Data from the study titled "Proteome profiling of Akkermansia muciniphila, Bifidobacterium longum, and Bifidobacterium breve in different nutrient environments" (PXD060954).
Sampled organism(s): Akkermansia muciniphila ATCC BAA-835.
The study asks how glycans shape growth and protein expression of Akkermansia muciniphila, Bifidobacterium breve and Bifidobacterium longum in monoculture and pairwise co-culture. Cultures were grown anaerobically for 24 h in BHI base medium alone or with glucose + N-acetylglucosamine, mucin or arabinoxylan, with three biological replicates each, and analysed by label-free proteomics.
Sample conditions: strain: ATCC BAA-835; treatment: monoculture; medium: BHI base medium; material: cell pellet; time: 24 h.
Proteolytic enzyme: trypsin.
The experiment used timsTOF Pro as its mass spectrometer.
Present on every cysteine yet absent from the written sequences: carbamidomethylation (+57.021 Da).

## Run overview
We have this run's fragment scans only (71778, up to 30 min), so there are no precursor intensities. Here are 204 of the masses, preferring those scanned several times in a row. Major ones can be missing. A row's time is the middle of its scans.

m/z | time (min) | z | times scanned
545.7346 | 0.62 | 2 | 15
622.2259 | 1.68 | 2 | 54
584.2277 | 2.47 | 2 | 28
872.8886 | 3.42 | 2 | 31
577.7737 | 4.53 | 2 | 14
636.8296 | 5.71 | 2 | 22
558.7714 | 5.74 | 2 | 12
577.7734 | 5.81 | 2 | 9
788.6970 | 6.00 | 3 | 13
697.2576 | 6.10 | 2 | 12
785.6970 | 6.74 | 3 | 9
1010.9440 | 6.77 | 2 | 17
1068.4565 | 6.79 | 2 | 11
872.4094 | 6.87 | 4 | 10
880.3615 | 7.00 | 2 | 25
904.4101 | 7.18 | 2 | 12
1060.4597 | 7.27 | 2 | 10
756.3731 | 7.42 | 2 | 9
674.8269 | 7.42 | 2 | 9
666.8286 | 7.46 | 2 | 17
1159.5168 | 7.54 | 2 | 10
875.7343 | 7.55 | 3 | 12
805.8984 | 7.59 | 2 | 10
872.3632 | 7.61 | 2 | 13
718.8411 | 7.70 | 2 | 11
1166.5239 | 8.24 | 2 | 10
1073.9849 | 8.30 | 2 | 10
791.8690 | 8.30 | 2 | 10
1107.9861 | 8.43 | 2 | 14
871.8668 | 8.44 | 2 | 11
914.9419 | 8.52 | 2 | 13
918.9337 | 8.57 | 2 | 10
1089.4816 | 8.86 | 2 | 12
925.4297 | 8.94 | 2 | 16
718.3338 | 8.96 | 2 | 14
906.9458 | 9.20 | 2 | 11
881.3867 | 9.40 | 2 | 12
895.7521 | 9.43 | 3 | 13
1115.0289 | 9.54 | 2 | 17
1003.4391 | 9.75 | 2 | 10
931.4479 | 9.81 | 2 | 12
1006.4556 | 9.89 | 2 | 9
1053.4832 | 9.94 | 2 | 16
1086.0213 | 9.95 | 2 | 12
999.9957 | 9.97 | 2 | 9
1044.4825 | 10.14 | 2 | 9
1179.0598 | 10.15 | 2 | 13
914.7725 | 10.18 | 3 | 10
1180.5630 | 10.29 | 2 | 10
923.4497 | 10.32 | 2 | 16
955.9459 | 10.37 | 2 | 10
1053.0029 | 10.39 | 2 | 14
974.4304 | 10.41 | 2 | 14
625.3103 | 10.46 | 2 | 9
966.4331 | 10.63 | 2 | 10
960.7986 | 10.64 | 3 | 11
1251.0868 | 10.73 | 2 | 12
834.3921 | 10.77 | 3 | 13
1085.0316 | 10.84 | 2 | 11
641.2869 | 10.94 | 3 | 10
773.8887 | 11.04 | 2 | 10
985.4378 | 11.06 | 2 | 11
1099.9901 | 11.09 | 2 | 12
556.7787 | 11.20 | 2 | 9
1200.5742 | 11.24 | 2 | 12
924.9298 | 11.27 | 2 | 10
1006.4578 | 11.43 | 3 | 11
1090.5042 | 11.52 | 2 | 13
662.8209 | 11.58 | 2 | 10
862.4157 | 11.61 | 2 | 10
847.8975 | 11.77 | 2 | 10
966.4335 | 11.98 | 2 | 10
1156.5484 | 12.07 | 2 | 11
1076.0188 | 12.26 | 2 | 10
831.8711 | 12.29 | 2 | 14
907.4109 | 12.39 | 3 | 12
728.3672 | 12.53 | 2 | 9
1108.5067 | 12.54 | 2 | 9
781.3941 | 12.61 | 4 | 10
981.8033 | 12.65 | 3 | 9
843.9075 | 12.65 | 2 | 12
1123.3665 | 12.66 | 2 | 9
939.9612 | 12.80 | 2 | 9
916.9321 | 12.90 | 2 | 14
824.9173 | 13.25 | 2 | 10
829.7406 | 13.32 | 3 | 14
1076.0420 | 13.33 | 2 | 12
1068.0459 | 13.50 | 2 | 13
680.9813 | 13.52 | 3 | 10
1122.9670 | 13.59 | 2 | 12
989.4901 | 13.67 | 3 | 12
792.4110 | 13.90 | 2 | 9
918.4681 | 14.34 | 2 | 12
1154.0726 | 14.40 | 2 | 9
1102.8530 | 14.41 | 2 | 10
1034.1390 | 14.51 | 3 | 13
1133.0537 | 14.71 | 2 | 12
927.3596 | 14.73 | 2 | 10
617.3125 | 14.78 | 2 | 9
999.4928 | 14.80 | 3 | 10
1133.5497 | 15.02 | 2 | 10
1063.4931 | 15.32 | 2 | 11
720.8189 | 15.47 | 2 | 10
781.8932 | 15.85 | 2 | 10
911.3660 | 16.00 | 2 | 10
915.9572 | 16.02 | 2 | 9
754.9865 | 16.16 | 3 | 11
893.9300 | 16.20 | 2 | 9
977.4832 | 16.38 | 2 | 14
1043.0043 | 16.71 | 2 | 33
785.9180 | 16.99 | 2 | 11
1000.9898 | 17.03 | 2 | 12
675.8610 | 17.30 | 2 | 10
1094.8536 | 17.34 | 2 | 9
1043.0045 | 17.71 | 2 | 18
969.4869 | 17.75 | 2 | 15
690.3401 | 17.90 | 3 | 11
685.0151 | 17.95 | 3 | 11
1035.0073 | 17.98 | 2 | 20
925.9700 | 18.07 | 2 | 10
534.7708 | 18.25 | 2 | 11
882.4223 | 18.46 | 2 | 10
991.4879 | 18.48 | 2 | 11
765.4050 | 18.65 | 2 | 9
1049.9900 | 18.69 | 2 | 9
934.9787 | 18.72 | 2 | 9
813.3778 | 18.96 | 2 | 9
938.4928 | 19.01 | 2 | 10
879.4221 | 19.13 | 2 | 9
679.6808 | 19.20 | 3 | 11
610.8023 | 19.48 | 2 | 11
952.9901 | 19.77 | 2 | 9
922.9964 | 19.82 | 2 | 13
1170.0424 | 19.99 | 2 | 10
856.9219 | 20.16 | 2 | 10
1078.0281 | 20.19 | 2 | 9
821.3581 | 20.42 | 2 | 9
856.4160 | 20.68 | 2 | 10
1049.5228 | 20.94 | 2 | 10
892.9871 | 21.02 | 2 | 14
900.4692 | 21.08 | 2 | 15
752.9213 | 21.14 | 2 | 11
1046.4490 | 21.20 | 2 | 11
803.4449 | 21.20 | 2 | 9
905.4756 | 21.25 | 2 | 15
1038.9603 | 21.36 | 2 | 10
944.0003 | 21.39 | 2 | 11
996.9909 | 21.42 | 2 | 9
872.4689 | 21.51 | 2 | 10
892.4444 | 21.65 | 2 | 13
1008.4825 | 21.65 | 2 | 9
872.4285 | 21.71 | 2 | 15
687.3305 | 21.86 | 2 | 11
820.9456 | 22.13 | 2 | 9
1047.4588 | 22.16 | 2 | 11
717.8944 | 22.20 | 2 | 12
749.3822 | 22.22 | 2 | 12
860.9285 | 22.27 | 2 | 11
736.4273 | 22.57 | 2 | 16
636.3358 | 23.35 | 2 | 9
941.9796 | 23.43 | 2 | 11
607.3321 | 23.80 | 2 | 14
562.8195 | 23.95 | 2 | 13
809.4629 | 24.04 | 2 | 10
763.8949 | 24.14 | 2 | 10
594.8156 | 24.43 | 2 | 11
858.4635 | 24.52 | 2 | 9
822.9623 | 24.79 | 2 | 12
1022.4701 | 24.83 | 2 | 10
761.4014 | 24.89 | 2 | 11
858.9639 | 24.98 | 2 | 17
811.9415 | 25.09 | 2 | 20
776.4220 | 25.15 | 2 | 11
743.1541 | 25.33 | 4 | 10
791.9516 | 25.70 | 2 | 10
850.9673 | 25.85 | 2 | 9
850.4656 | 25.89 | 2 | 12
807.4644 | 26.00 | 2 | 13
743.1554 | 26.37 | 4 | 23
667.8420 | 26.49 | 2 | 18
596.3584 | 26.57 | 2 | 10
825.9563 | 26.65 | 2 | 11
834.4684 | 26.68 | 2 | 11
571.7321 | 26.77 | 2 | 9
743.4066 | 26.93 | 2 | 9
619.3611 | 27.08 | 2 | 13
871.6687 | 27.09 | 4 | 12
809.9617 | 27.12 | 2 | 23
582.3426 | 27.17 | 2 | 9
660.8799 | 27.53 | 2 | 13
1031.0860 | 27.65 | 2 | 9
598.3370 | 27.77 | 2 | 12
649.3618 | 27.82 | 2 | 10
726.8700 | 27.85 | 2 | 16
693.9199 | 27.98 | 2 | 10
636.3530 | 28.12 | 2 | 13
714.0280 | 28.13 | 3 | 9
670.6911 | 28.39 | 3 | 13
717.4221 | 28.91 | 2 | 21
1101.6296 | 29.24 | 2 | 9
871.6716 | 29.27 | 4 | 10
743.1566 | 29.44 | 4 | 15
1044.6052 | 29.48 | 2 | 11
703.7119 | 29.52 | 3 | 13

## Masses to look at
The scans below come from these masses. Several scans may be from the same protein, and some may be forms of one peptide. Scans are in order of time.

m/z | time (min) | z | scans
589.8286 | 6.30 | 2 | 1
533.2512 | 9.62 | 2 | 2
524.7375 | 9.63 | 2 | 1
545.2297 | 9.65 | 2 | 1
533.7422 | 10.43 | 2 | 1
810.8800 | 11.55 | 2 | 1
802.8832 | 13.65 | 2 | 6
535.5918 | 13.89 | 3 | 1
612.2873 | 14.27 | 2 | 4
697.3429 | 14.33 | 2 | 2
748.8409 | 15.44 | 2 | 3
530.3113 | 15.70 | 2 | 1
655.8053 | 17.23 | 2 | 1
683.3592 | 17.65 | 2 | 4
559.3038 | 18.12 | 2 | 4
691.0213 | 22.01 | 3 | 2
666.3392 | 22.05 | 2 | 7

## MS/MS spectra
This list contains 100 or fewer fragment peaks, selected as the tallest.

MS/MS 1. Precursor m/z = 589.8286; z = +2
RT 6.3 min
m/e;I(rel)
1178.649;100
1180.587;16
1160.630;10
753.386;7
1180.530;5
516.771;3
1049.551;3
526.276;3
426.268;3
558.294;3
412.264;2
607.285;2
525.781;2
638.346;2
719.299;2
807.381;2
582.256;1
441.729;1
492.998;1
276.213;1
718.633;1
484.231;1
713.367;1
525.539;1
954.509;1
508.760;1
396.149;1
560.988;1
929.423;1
Explained peaks:
412.264  y3
426.268  b4
516.771  b9^2
525.781  y9^2
638.346  b6
753.386  y6
1178.649  precursor
Best hit: KPSIPDEHKK - good, 90%
Protein: Cytidyltransferase-related domain protein (Amuc_1591, B2ULM4)

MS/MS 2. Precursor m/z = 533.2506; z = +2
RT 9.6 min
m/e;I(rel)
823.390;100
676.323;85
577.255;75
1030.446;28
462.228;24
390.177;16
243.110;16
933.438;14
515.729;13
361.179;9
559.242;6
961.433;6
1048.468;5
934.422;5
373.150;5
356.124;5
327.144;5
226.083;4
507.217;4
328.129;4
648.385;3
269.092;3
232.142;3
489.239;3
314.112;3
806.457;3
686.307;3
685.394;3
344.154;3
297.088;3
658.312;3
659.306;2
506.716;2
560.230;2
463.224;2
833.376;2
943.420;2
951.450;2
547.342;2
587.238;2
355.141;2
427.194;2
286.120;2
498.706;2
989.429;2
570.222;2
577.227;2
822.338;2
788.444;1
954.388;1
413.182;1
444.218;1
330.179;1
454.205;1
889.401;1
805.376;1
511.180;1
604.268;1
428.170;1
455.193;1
Explained peaks:
226.083  b2-NH3
232.142  y2
243.110  b2
344.154  y3-NH3
361.179  y3
373.150  b3-NH3
390.177  b3
444.218  y4-H2O
462.228  y4
489.239  b4
559.242  y5-H2O
560.230  y5-NH3
577.255  y5
587.238  b5-NH3
604.268  b5
658.312  y6-H2O
659.306  y6-NH3
676.323  y6
805.376  y7-H2O
823.390  y7
933.438  y8-H2O
934.422  y8-NH3
951.450  y8
Best hit: NQFVDTEGR - firm, 99%
Protein: 50S ribosomal protein L31 (Amuc_1430, B2UKX9)

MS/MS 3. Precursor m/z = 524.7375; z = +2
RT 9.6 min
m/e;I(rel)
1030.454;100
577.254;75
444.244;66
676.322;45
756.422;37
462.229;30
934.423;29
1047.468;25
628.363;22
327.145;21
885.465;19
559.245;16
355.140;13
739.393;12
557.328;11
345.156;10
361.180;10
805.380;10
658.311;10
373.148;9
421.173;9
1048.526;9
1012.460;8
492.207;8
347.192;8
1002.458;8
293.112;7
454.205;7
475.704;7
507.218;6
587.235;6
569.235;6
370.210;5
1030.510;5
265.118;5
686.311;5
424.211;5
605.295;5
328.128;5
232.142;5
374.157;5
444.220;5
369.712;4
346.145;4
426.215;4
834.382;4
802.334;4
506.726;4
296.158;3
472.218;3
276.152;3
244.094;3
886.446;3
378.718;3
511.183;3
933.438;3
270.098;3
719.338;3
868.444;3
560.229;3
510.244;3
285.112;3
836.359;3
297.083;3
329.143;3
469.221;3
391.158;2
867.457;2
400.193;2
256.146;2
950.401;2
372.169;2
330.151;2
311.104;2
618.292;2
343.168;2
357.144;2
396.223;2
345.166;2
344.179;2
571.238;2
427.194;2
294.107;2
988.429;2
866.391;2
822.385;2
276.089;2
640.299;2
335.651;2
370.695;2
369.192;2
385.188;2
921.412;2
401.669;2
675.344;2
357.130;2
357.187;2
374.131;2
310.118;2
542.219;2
Relative to scan 2, the neutral mass is about 17.03 Da lighter. The peaks in common include scan 2's y2, y3, y4, y5 and y6. Shifted by that mass: scan 2's b3 to 373.148, b4 to 472.218, b5 to 587.235.
Explained peaks:
232.142  y2
330.151  y6-NH3^2
343.168  y3-H2O
345.156  a3
355.140  b3-H2O
361.180  y3
373.148  b3
444.220  y4-H2O
454.205  b4-H2O
462.229  y4
472.218  b4
559.245  y5-H2O
560.229  y5-NH3
569.235  b5-H2O
577.254  y5
587.235  b5
658.311  y6-H2O
676.322  y6
805.380  y7-H2O
933.438  y8-H2O
934.423  y8-NH3
Best hit: N(-nh3)QFVDTEGR - fair, 65% / NQ(-nh3)FVDTEGR - speculative, 10% / none of these - speculative, 25%
Positional isomers that this scan does not fully resolve.
Protein: 50S ribosomal protein L31 (Amuc_1430, B2UKX9), if the peptide is right

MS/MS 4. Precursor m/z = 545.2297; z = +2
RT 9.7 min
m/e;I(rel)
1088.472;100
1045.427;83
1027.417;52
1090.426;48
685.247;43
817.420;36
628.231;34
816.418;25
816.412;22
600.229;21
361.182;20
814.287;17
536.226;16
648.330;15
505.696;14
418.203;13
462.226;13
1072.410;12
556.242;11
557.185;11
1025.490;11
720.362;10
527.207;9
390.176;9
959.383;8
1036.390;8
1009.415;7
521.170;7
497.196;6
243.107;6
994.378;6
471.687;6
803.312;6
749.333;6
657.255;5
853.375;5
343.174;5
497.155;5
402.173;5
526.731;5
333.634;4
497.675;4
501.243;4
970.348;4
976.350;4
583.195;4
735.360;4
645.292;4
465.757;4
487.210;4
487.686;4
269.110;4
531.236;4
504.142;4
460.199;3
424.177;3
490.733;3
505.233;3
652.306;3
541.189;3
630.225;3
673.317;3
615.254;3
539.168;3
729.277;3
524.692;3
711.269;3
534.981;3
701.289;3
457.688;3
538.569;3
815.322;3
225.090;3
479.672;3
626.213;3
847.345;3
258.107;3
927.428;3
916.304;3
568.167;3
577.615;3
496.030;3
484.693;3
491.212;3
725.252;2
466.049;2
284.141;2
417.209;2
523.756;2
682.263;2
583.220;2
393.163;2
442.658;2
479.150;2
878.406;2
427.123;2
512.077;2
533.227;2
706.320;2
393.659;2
Explained peaks: no assignments
Best hit: no peptide assigned

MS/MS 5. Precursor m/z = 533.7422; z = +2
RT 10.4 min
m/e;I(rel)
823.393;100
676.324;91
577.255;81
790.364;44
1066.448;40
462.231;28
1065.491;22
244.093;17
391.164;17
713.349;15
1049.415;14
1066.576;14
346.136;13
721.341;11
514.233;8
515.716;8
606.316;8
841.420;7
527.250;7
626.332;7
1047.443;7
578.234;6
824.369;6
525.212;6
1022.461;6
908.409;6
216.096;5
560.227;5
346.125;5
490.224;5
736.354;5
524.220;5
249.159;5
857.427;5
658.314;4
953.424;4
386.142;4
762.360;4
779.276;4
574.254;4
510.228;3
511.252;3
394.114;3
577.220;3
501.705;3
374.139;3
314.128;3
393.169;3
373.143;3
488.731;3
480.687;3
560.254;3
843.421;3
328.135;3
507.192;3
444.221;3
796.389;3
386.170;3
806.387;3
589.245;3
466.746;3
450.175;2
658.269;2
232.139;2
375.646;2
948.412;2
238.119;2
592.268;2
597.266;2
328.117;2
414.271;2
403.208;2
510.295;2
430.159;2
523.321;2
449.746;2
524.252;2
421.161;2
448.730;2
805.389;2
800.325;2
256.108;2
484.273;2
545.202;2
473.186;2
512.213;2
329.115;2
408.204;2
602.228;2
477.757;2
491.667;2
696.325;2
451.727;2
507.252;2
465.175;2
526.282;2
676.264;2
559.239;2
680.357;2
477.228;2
Relative to scan 2, the neutral mass is about 0.98 Da heavier. Recurring here: that scan's y2, y4, y5, y6 and y7. Moved by the same mass: that scan's b2 to 244.093, b3 to 391.164, b4 to 490.224.
Explained peaks:
216.096  a2
232.139  y2
244.093  b2
346.125  int DTE
374.139  b3-NH3
391.164  b3
444.221  y4-H2O
462.231  y4
490.224  b4
559.239  y5-H2O
560.227  y5-NH3
577.255  y5
658.314  y6-H2O
676.324  y6
805.389  y7-H2O
823.393  y7
Best hit: N(deam)QFVDTEGR - good, 85% / NQ(deam)FVDTEGR - speculative, 10%
Positional isomers that this scan does not fully resolve.
Protein: 50S ribosomal protein L31 (Amuc_1430, B2UKX9)

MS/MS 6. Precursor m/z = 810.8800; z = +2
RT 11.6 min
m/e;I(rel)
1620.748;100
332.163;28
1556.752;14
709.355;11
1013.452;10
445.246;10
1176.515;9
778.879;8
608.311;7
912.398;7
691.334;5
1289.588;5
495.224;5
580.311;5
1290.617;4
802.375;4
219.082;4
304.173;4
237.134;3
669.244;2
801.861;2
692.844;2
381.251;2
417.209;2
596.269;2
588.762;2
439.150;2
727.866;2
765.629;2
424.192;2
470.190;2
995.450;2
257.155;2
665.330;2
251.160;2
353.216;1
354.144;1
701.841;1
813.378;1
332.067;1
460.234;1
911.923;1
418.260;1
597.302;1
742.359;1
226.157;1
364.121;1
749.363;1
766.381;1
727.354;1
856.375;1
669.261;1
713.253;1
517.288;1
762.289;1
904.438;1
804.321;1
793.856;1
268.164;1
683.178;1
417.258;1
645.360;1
Explained peaks:
219.082  b2
268.164  b3-CH4SO
304.173  a3
332.163  b3
381.251  b4-CH4SO
445.246  b4
460.234  y4
580.311  a5
588.762  y10^2
597.302  y5
608.311  b5
645.360  b6-CH4SO
692.844  y12-H2O^2
701.841  y12^2
709.355  b6
766.381  b7
778.879  precursor-CH4SO^2
802.375  precursor-NH3^2
912.398  y8
995.450  y9-H2O
1013.452  y9
1176.515  y10
1289.588  y11
1620.748  precursor
Best hit: M(ox)AILYTGEEHDTPK - firm, 99%
Protein: Cytidyltransferase-related domain protein (Amuc_1591, B2ULM4)

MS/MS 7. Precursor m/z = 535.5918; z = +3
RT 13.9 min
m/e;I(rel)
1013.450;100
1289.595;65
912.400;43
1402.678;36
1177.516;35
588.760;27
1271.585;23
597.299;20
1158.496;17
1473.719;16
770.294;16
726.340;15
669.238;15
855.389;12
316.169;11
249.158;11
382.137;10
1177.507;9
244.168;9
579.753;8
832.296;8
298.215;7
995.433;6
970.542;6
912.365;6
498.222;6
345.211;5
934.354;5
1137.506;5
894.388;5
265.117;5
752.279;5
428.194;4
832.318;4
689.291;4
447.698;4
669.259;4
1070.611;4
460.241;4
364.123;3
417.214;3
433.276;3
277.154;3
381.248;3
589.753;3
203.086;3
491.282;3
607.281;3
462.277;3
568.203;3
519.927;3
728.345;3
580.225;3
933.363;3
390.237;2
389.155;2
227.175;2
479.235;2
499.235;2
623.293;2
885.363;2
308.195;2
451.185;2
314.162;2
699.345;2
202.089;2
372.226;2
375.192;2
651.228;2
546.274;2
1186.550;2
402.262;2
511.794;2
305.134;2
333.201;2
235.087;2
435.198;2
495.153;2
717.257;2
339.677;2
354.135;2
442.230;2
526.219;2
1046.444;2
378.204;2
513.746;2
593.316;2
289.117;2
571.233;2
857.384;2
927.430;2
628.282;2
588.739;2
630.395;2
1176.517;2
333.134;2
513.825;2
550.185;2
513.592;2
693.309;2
Compared with scan 6, this peptide measures about 15.99 Da lighter. The peaks in common include that scan's y4, y5, y8, y9, y10, y10^2 and y11. Moved by the same mass: scan 6's b2 to 203.086, b3 to 316.169.
Explained peaks:
203.086  b2
227.175  int IL
244.168  y2
249.158  int LY-CO
265.117  int YT
277.154  int LY
316.169  b3
345.211  y3
364.123  int EHD-H2O
378.204  int LYT
382.137  int EHD
390.237  int ILY
428.194  y7^2
442.230  y4-H2O
447.698  y8-H2O^2
460.241  y4
491.282  int ILYT
498.222  y9-H2O^2
579.753  y10-H2O^2
588.760  y10^2
597.299  y5
726.340  y6
728.345  y13-H2O^2
855.389  y7
894.388  y8-H2O
912.400  y8
995.433  y9-H2O
1013.450  y9
1158.496  y10-H2O
1176.517  y10
1271.585  y11-H2O
1289.595  y11
1402.678  y12
1473.719  y13
Best hit: MAILYTGEEHDTPK - firm, 99%
Protein: Cytidyltransferase-related domain protein (Amuc_1591, B2ULM4)

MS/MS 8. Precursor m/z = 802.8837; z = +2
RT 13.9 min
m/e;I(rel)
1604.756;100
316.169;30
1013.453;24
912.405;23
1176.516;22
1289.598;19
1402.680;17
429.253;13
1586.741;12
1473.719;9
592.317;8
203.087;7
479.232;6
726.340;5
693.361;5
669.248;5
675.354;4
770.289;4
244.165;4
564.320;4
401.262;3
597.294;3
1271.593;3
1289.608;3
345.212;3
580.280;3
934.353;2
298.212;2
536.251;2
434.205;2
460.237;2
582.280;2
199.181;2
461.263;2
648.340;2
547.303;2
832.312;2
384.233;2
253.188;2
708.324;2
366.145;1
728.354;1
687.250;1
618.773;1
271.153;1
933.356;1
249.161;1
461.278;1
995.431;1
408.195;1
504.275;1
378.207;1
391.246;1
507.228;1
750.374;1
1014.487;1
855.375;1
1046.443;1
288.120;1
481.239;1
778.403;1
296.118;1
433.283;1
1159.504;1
Same neutral mass as scan 7, in a different charge state and at about the same time. Shared peaks include scan 7's y6, y7, y8, y9, y10, y11, y12 and y13.
Explained peaks:
203.087  b2
244.165  y2
288.120  int TGE
298.212  int AIL
316.169  b3
345.212  y3
429.253  b4
460.237  y4
461.278  int AILY
507.228  y9^2
564.320  a5
592.317  b5
597.294  y5
675.354  b6-H2O
693.361  b6
708.324  y6-H2O
726.340  y6
728.354  y13-H2O^2
750.374  b7
855.375  y7
912.405  y8
995.431  y9-H2O
1013.453  y9
1176.516  y10
1271.593  y11-H2O
1289.598  y11
1402.680  y12
1473.719  y13
1604.756  precursor
Best hit: MAILYTGEEHDTPK - firm, 99%
Protein: Cytidyltransferase-related domain protein (Amuc_1591, B2ULM4)

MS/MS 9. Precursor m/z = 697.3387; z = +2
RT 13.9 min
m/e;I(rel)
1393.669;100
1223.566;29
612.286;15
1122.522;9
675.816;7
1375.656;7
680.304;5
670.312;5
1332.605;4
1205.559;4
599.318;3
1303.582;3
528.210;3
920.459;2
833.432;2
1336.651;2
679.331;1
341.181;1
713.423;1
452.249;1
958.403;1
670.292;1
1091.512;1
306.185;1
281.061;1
Explained peaks:
341.181  b4-H2O
452.249  y4
599.318  y5
612.286  y11^2
680.304  b7-H2O
833.432  y7
920.459  y8
1122.522  y10
1205.559  y11-H2O
1223.566  y11
1336.651  y12
1393.669  precursor
Best hit: GITSDSHPFFTGK - firm, 99%
Protein: 50S ribosomal protein L31 (Amuc_1430, B2UKX9)

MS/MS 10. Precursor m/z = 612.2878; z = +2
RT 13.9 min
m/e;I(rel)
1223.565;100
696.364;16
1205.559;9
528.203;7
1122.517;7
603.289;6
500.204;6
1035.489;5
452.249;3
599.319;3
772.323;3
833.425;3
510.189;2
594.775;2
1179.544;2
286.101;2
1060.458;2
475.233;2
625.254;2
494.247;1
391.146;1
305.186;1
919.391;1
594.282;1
Relative to scan 9, this peptide measures about 170.10 Da lighter. Recurring here: scan 9's y4, y5, y7 and y10.
Explained peaks:
286.101  b3-H2O
305.186  y3
391.146  b4
452.249  y4
500.204  a5
510.189  b5-H2O
528.203  b5
599.319  y5
603.289  precursor-H2O^2
625.254  b6
696.364  y6
772.323  b7
833.425  y7
919.391  b8
1035.489  y9
1122.517  y10
1223.565  precursor
Best hit: TSDSHPFFTGK - firm, 99%
Protein: 50S ribosomal protein L31 (Amuc_1430, B2UKX9)

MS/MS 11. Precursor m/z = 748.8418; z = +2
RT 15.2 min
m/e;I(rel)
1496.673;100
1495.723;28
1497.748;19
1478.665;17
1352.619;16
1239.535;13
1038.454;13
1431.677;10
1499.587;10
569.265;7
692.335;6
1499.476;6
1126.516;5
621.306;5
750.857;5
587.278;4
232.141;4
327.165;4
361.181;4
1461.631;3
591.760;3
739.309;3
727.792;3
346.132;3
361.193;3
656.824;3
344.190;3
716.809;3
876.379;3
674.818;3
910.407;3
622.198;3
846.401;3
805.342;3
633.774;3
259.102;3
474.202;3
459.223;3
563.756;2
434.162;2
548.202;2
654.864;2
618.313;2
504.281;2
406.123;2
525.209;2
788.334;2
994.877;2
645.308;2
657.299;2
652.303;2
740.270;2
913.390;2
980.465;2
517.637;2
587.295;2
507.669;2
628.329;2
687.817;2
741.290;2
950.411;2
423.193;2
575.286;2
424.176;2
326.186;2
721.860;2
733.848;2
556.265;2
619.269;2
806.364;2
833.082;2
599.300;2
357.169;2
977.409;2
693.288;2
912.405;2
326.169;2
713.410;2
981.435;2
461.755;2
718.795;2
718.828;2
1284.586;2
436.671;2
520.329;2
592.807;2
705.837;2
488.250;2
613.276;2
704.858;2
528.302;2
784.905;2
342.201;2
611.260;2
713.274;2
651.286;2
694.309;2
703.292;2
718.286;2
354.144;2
Explained peaks:
232.141  y2
361.181  y3
459.223  b6
569.265  b8-H2O
587.278  b8
591.760  y11^2
611.260  y12-H2O^2
621.306  y5
692.335  y6
805.342  b9
846.401  y7-CH4SO
876.379  b10
910.407  y7
981.435  y8
1038.454  y9
1239.535  y12
1352.619  y13
1496.673  precursor
Best hit: SGLGGSGAW(diox)AM(ox)LEGR - good, 90%
Protein: Cytidyltransferase-related domain protein (Amuc_1591, B2ULM4)

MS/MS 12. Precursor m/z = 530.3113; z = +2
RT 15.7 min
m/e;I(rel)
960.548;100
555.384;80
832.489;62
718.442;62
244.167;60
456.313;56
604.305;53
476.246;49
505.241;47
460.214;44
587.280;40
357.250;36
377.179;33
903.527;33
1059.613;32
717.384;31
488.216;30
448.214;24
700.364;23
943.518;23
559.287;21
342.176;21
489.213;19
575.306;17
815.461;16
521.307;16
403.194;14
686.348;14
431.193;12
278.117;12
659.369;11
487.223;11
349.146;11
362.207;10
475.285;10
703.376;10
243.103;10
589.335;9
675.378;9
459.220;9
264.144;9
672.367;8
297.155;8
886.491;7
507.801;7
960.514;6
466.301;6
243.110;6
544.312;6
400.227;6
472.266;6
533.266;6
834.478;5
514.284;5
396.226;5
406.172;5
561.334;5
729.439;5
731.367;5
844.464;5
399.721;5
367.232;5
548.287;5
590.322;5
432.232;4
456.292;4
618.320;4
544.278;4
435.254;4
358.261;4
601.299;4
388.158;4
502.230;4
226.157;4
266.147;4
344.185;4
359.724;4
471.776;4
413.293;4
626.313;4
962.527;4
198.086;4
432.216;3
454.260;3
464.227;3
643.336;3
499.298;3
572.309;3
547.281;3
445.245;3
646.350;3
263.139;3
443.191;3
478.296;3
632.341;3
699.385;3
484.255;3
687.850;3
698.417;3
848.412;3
Explained peaks:
243.110  int GAN
244.167  y2
263.139  int YV
342.176  b4
357.250  y3
359.724  y6^2
362.207  int YVV
377.179  int NYV
406.172  int GANY
448.214  int ANYV
456.313  y4
472.266  y9-NH3^2
476.246  int NYVV
487.223  b5-H2O
488.216  b5-NH3
505.241  b5
521.307  precursor-H2O^2
555.384  y5
587.280  b6-NH3
604.305  b6
675.378  a7
686.348  b7-NH3
703.376  b7
718.442  y6
815.461  y7-NH3
832.489  y7
886.491  y8-NH3
903.527  y8
943.518  y9-NH3
960.548  y9
1059.613  precursor
Best hit: VGANYVVLPK - firm, 99%
Protein: Cytidyltransferase-related domain protein (Amuc_1591, B2ULM4)

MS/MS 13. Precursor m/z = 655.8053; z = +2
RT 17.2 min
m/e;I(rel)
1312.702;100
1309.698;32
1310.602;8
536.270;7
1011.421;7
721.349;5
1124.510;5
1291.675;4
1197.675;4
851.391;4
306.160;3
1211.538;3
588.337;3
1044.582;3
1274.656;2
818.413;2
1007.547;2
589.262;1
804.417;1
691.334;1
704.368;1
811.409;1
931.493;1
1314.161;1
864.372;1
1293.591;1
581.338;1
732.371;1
Explained peaks:
536.270  y4
589.262  b5
851.391  y6
1011.421  y7
1124.510  y8
1211.538  y9
1310.602  precursor
Best hit: VSLCEWPYEK - good, 90%
Protein: Cytidyltransferase-related domain protein (Amuc_1591, B2ULM4)

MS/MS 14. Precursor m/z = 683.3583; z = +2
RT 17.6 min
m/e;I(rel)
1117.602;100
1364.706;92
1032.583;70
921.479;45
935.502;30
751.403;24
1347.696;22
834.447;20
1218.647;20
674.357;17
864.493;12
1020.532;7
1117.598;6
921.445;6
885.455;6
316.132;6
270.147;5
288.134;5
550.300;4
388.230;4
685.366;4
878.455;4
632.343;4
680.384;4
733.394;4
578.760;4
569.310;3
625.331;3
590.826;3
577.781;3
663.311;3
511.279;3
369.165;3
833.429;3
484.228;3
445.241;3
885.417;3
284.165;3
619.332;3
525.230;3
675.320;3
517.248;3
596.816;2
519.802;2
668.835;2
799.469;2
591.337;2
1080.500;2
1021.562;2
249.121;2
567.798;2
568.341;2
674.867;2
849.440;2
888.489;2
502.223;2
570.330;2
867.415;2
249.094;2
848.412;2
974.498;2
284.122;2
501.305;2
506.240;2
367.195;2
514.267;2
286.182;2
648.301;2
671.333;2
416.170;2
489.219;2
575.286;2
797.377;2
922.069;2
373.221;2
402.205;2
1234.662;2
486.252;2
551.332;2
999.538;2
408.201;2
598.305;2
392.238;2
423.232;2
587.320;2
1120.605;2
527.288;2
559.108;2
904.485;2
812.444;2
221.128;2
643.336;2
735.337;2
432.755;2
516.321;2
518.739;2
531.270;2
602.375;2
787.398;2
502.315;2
Explained peaks:
221.128  a2
249.121  b2
388.230  y3
445.241  b4
486.252  int PVSTT
501.305  y4
514.267  b5-H2O
550.300  y10-H2O^2
632.343  y5
674.357  precursor-H2O^2
733.394  y6
834.447  y7
921.479  y8
1020.532  y9
1117.602  y10
1218.647  y11
Best hit: FTPVSTTMLVNR - firm, 99%
Protein: Cytidyltransferase-related domain protein (Amuc_1591, B2ULM4)

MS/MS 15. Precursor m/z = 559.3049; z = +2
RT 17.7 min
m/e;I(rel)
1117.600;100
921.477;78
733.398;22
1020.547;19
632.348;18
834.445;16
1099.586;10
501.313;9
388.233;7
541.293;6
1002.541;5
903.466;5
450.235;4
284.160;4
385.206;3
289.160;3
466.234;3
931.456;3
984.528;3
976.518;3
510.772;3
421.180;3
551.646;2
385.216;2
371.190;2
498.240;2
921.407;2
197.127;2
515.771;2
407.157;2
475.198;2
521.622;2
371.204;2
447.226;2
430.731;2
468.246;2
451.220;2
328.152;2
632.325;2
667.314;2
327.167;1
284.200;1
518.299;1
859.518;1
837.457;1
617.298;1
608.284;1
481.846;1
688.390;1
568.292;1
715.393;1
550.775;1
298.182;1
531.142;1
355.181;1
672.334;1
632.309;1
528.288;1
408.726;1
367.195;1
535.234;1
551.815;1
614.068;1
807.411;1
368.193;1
Relative to scan 14, the neutral mass is about 248.11 Da lighter. Recurring here: that scan's y3, y4, y5, y6, y7, y8 and y9.
Explained peaks:
197.127  b2
284.160  b3
289.160  y2
367.195  b4-H2O
371.204  y3-NH3
385.206  b4
388.233  y3
408.726  y7-H2O^2
447.226  int TTML
468.246  b5-H2O
501.313  y4
510.772  y9^2
617.298  b6
632.348  y5
715.393  y6-H2O
733.398  y6
834.445  y7
903.466  y8-H2O
921.477  y8
1002.541  y9-H2O
1020.547  y9
1117.600  precursor
Best hit: PVSTTMLVNR - firm, 99%
Protein: Cytidyltransferase-related domain protein (Amuc_1591, B2ULM4)

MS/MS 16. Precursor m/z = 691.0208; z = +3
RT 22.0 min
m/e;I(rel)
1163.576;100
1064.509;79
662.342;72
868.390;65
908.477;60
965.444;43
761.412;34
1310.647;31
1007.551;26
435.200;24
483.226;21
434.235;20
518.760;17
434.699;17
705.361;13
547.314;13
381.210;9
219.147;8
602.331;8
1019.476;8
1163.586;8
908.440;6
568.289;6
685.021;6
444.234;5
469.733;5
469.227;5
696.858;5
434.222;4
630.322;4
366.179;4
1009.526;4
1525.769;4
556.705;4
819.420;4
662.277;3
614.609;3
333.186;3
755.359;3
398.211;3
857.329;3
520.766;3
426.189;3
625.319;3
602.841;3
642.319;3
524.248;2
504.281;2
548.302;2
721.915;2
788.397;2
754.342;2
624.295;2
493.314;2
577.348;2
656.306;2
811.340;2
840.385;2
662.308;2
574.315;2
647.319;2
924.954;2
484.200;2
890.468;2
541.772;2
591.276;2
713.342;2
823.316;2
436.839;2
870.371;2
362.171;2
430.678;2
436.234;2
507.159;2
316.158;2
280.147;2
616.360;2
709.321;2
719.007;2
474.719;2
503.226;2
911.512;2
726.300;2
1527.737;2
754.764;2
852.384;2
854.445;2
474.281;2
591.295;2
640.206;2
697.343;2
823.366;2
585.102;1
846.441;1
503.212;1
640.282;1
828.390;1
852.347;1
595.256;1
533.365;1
Explained peaks:
316.158  y3-NH3
333.186  y3
362.171  int FVD
366.179  b3
381.210  y7^2
426.189  b7-NH3^2
434.235  y4
434.699  b7^2
474.719  b8-NH3^2
483.226  b8^2
503.226  int PQYN
504.281  y9^2
524.248  b9-NH3^2
547.314  y5
591.295  b5
602.331  y11^2
647.319  b11-NH3^2
662.342  y6
685.021  precursor-H2O^3
696.858  b12-NH3^2
705.361  b12^2
754.342  b6
761.412  y7
819.420  b14^2
868.390  b7
890.468  y8-H2O
908.477  y8
965.444  b8
1007.551  y9
1064.509  b9
1163.586  b10
1310.647  b11
Best hit: DIHPQYNPVVFVDITTGR - firm, 99%
Protein: 50S ribosomal protein L31 (Amuc_1430, B2UKX9)

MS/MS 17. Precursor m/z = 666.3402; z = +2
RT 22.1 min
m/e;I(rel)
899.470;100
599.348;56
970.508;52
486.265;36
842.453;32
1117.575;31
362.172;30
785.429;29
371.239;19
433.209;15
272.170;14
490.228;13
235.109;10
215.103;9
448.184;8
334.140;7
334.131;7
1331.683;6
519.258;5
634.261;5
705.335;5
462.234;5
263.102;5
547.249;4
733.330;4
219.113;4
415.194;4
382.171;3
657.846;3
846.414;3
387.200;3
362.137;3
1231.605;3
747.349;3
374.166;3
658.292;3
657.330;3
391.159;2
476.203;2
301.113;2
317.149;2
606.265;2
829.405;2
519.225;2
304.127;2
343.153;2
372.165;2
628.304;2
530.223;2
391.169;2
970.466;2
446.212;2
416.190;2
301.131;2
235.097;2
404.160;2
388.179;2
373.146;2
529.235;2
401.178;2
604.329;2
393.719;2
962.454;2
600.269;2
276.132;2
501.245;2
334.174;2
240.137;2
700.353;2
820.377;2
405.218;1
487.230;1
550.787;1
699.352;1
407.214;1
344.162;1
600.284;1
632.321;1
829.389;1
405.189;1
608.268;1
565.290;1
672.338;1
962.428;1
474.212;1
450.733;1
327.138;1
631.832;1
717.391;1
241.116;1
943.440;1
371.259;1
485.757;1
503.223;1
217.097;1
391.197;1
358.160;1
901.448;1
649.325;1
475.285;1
Explained peaks:
215.103  b2
219.113  int FA
235.109  int DF-CO
263.102  int DF
272.170  y2
276.132  int FAG
301.131  int GGW
334.140  int DFA
334.174  a3
344.162  b3-H2O
362.172  b3
371.239  y3
372.165  int AGGW
391.159  int DFAG
415.194  b4-H2O
433.209  b4
462.234  a5
485.757  y9^2
486.265  y4
490.228  b5
519.258  a6
529.235  b6-H2O
547.249  b6
599.348  y5
657.330  precursor-H2O^2
705.335  a7
733.330  b7
785.429  y6
842.453  y7
846.414  b8
899.470  y8
970.508  y9
1117.575  y10
Best hit: VDFAGGWLDVPR - firm, 99%
Protein: Cytidyltransferase-related domain protein (Amuc_1591, B2ULM4)

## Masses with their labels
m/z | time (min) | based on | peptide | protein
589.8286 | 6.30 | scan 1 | KPSIPDEHKK | Cytidyltransferase-related domain protein (B2ULM4)
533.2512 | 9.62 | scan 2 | NQFVDTEGR | 50S ribosomal protein L31 (B2UKX9)
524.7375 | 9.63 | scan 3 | N(-nh3)QFVDTEGR (uncertain) | 50S ribosomal protein L31 (B2UKX9), if the peptide is right
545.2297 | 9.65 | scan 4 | unassigned | -
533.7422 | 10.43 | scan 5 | N(deam)QFVDTEGR (site uncertain) | 50S ribosomal protein L31 (B2UKX9)
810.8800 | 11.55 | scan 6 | M(ox)AILYTGEEHDTPK | Cytidyltransferase-related domain protein (B2ULM4)
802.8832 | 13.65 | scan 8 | MAILYTGEEHDTPK | Cytidyltransferase-related domain protein (B2ULM4)
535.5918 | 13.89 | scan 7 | MAILYTGEEHDTPK | Cytidyltransferase-related domain protein (B2ULM4)
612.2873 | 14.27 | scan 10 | TSDSHPFFTGK | 50S ribosomal protein L31 (B2UKX9)
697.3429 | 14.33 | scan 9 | GITSDSHPFFTGK | 50S ribosomal protein L31 (B2UKX9)
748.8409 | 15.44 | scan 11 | SGLGGSGAW(diox)AM(ox)LEGR | Cytidyltransferase-related domain protein (B2ULM4)
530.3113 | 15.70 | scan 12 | VGANYVVLPK | Cytidyltransferase-related domain protein (B2ULM4)
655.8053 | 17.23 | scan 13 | VSLCEWPYEK | Cytidyltransferase-related domain protein (B2ULM4)
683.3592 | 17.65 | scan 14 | FTPVSTTMLVNR | Cytidyltransferase-related domain protein (B2ULM4)
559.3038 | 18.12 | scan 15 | PVSTTMLVNR | Cytidyltransferase-related domain protein (B2ULM4)
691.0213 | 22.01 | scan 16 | DIHPQYNPVVFVDITTGR | 50S ribosomal protein L31 (B2UKX9)
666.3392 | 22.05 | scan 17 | VDFAGGWLDVPR | Cytidyltransferase-related domain protein (B2ULM4)

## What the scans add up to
- Scans 1, 6, 7, 8, 11, 12, 13, 14, 15 and 17: 8 peptides of Cytidyltransferase-related domain protein (Amuc_1591, B2ULM4). These scans cover residues 48-57, 112-121, 126-137, 148-159, 176-185, 187-201 and 249-262 of its 363 residues.
- Scans 2, 5, 9, 10 and 16: 4 peptides of 50S ribosomal protein L31 (Amuc_1430, B2UKX9). These scans cover residues 22-39 and 66-87 of its 109 residues. Scan 3 may belong here too.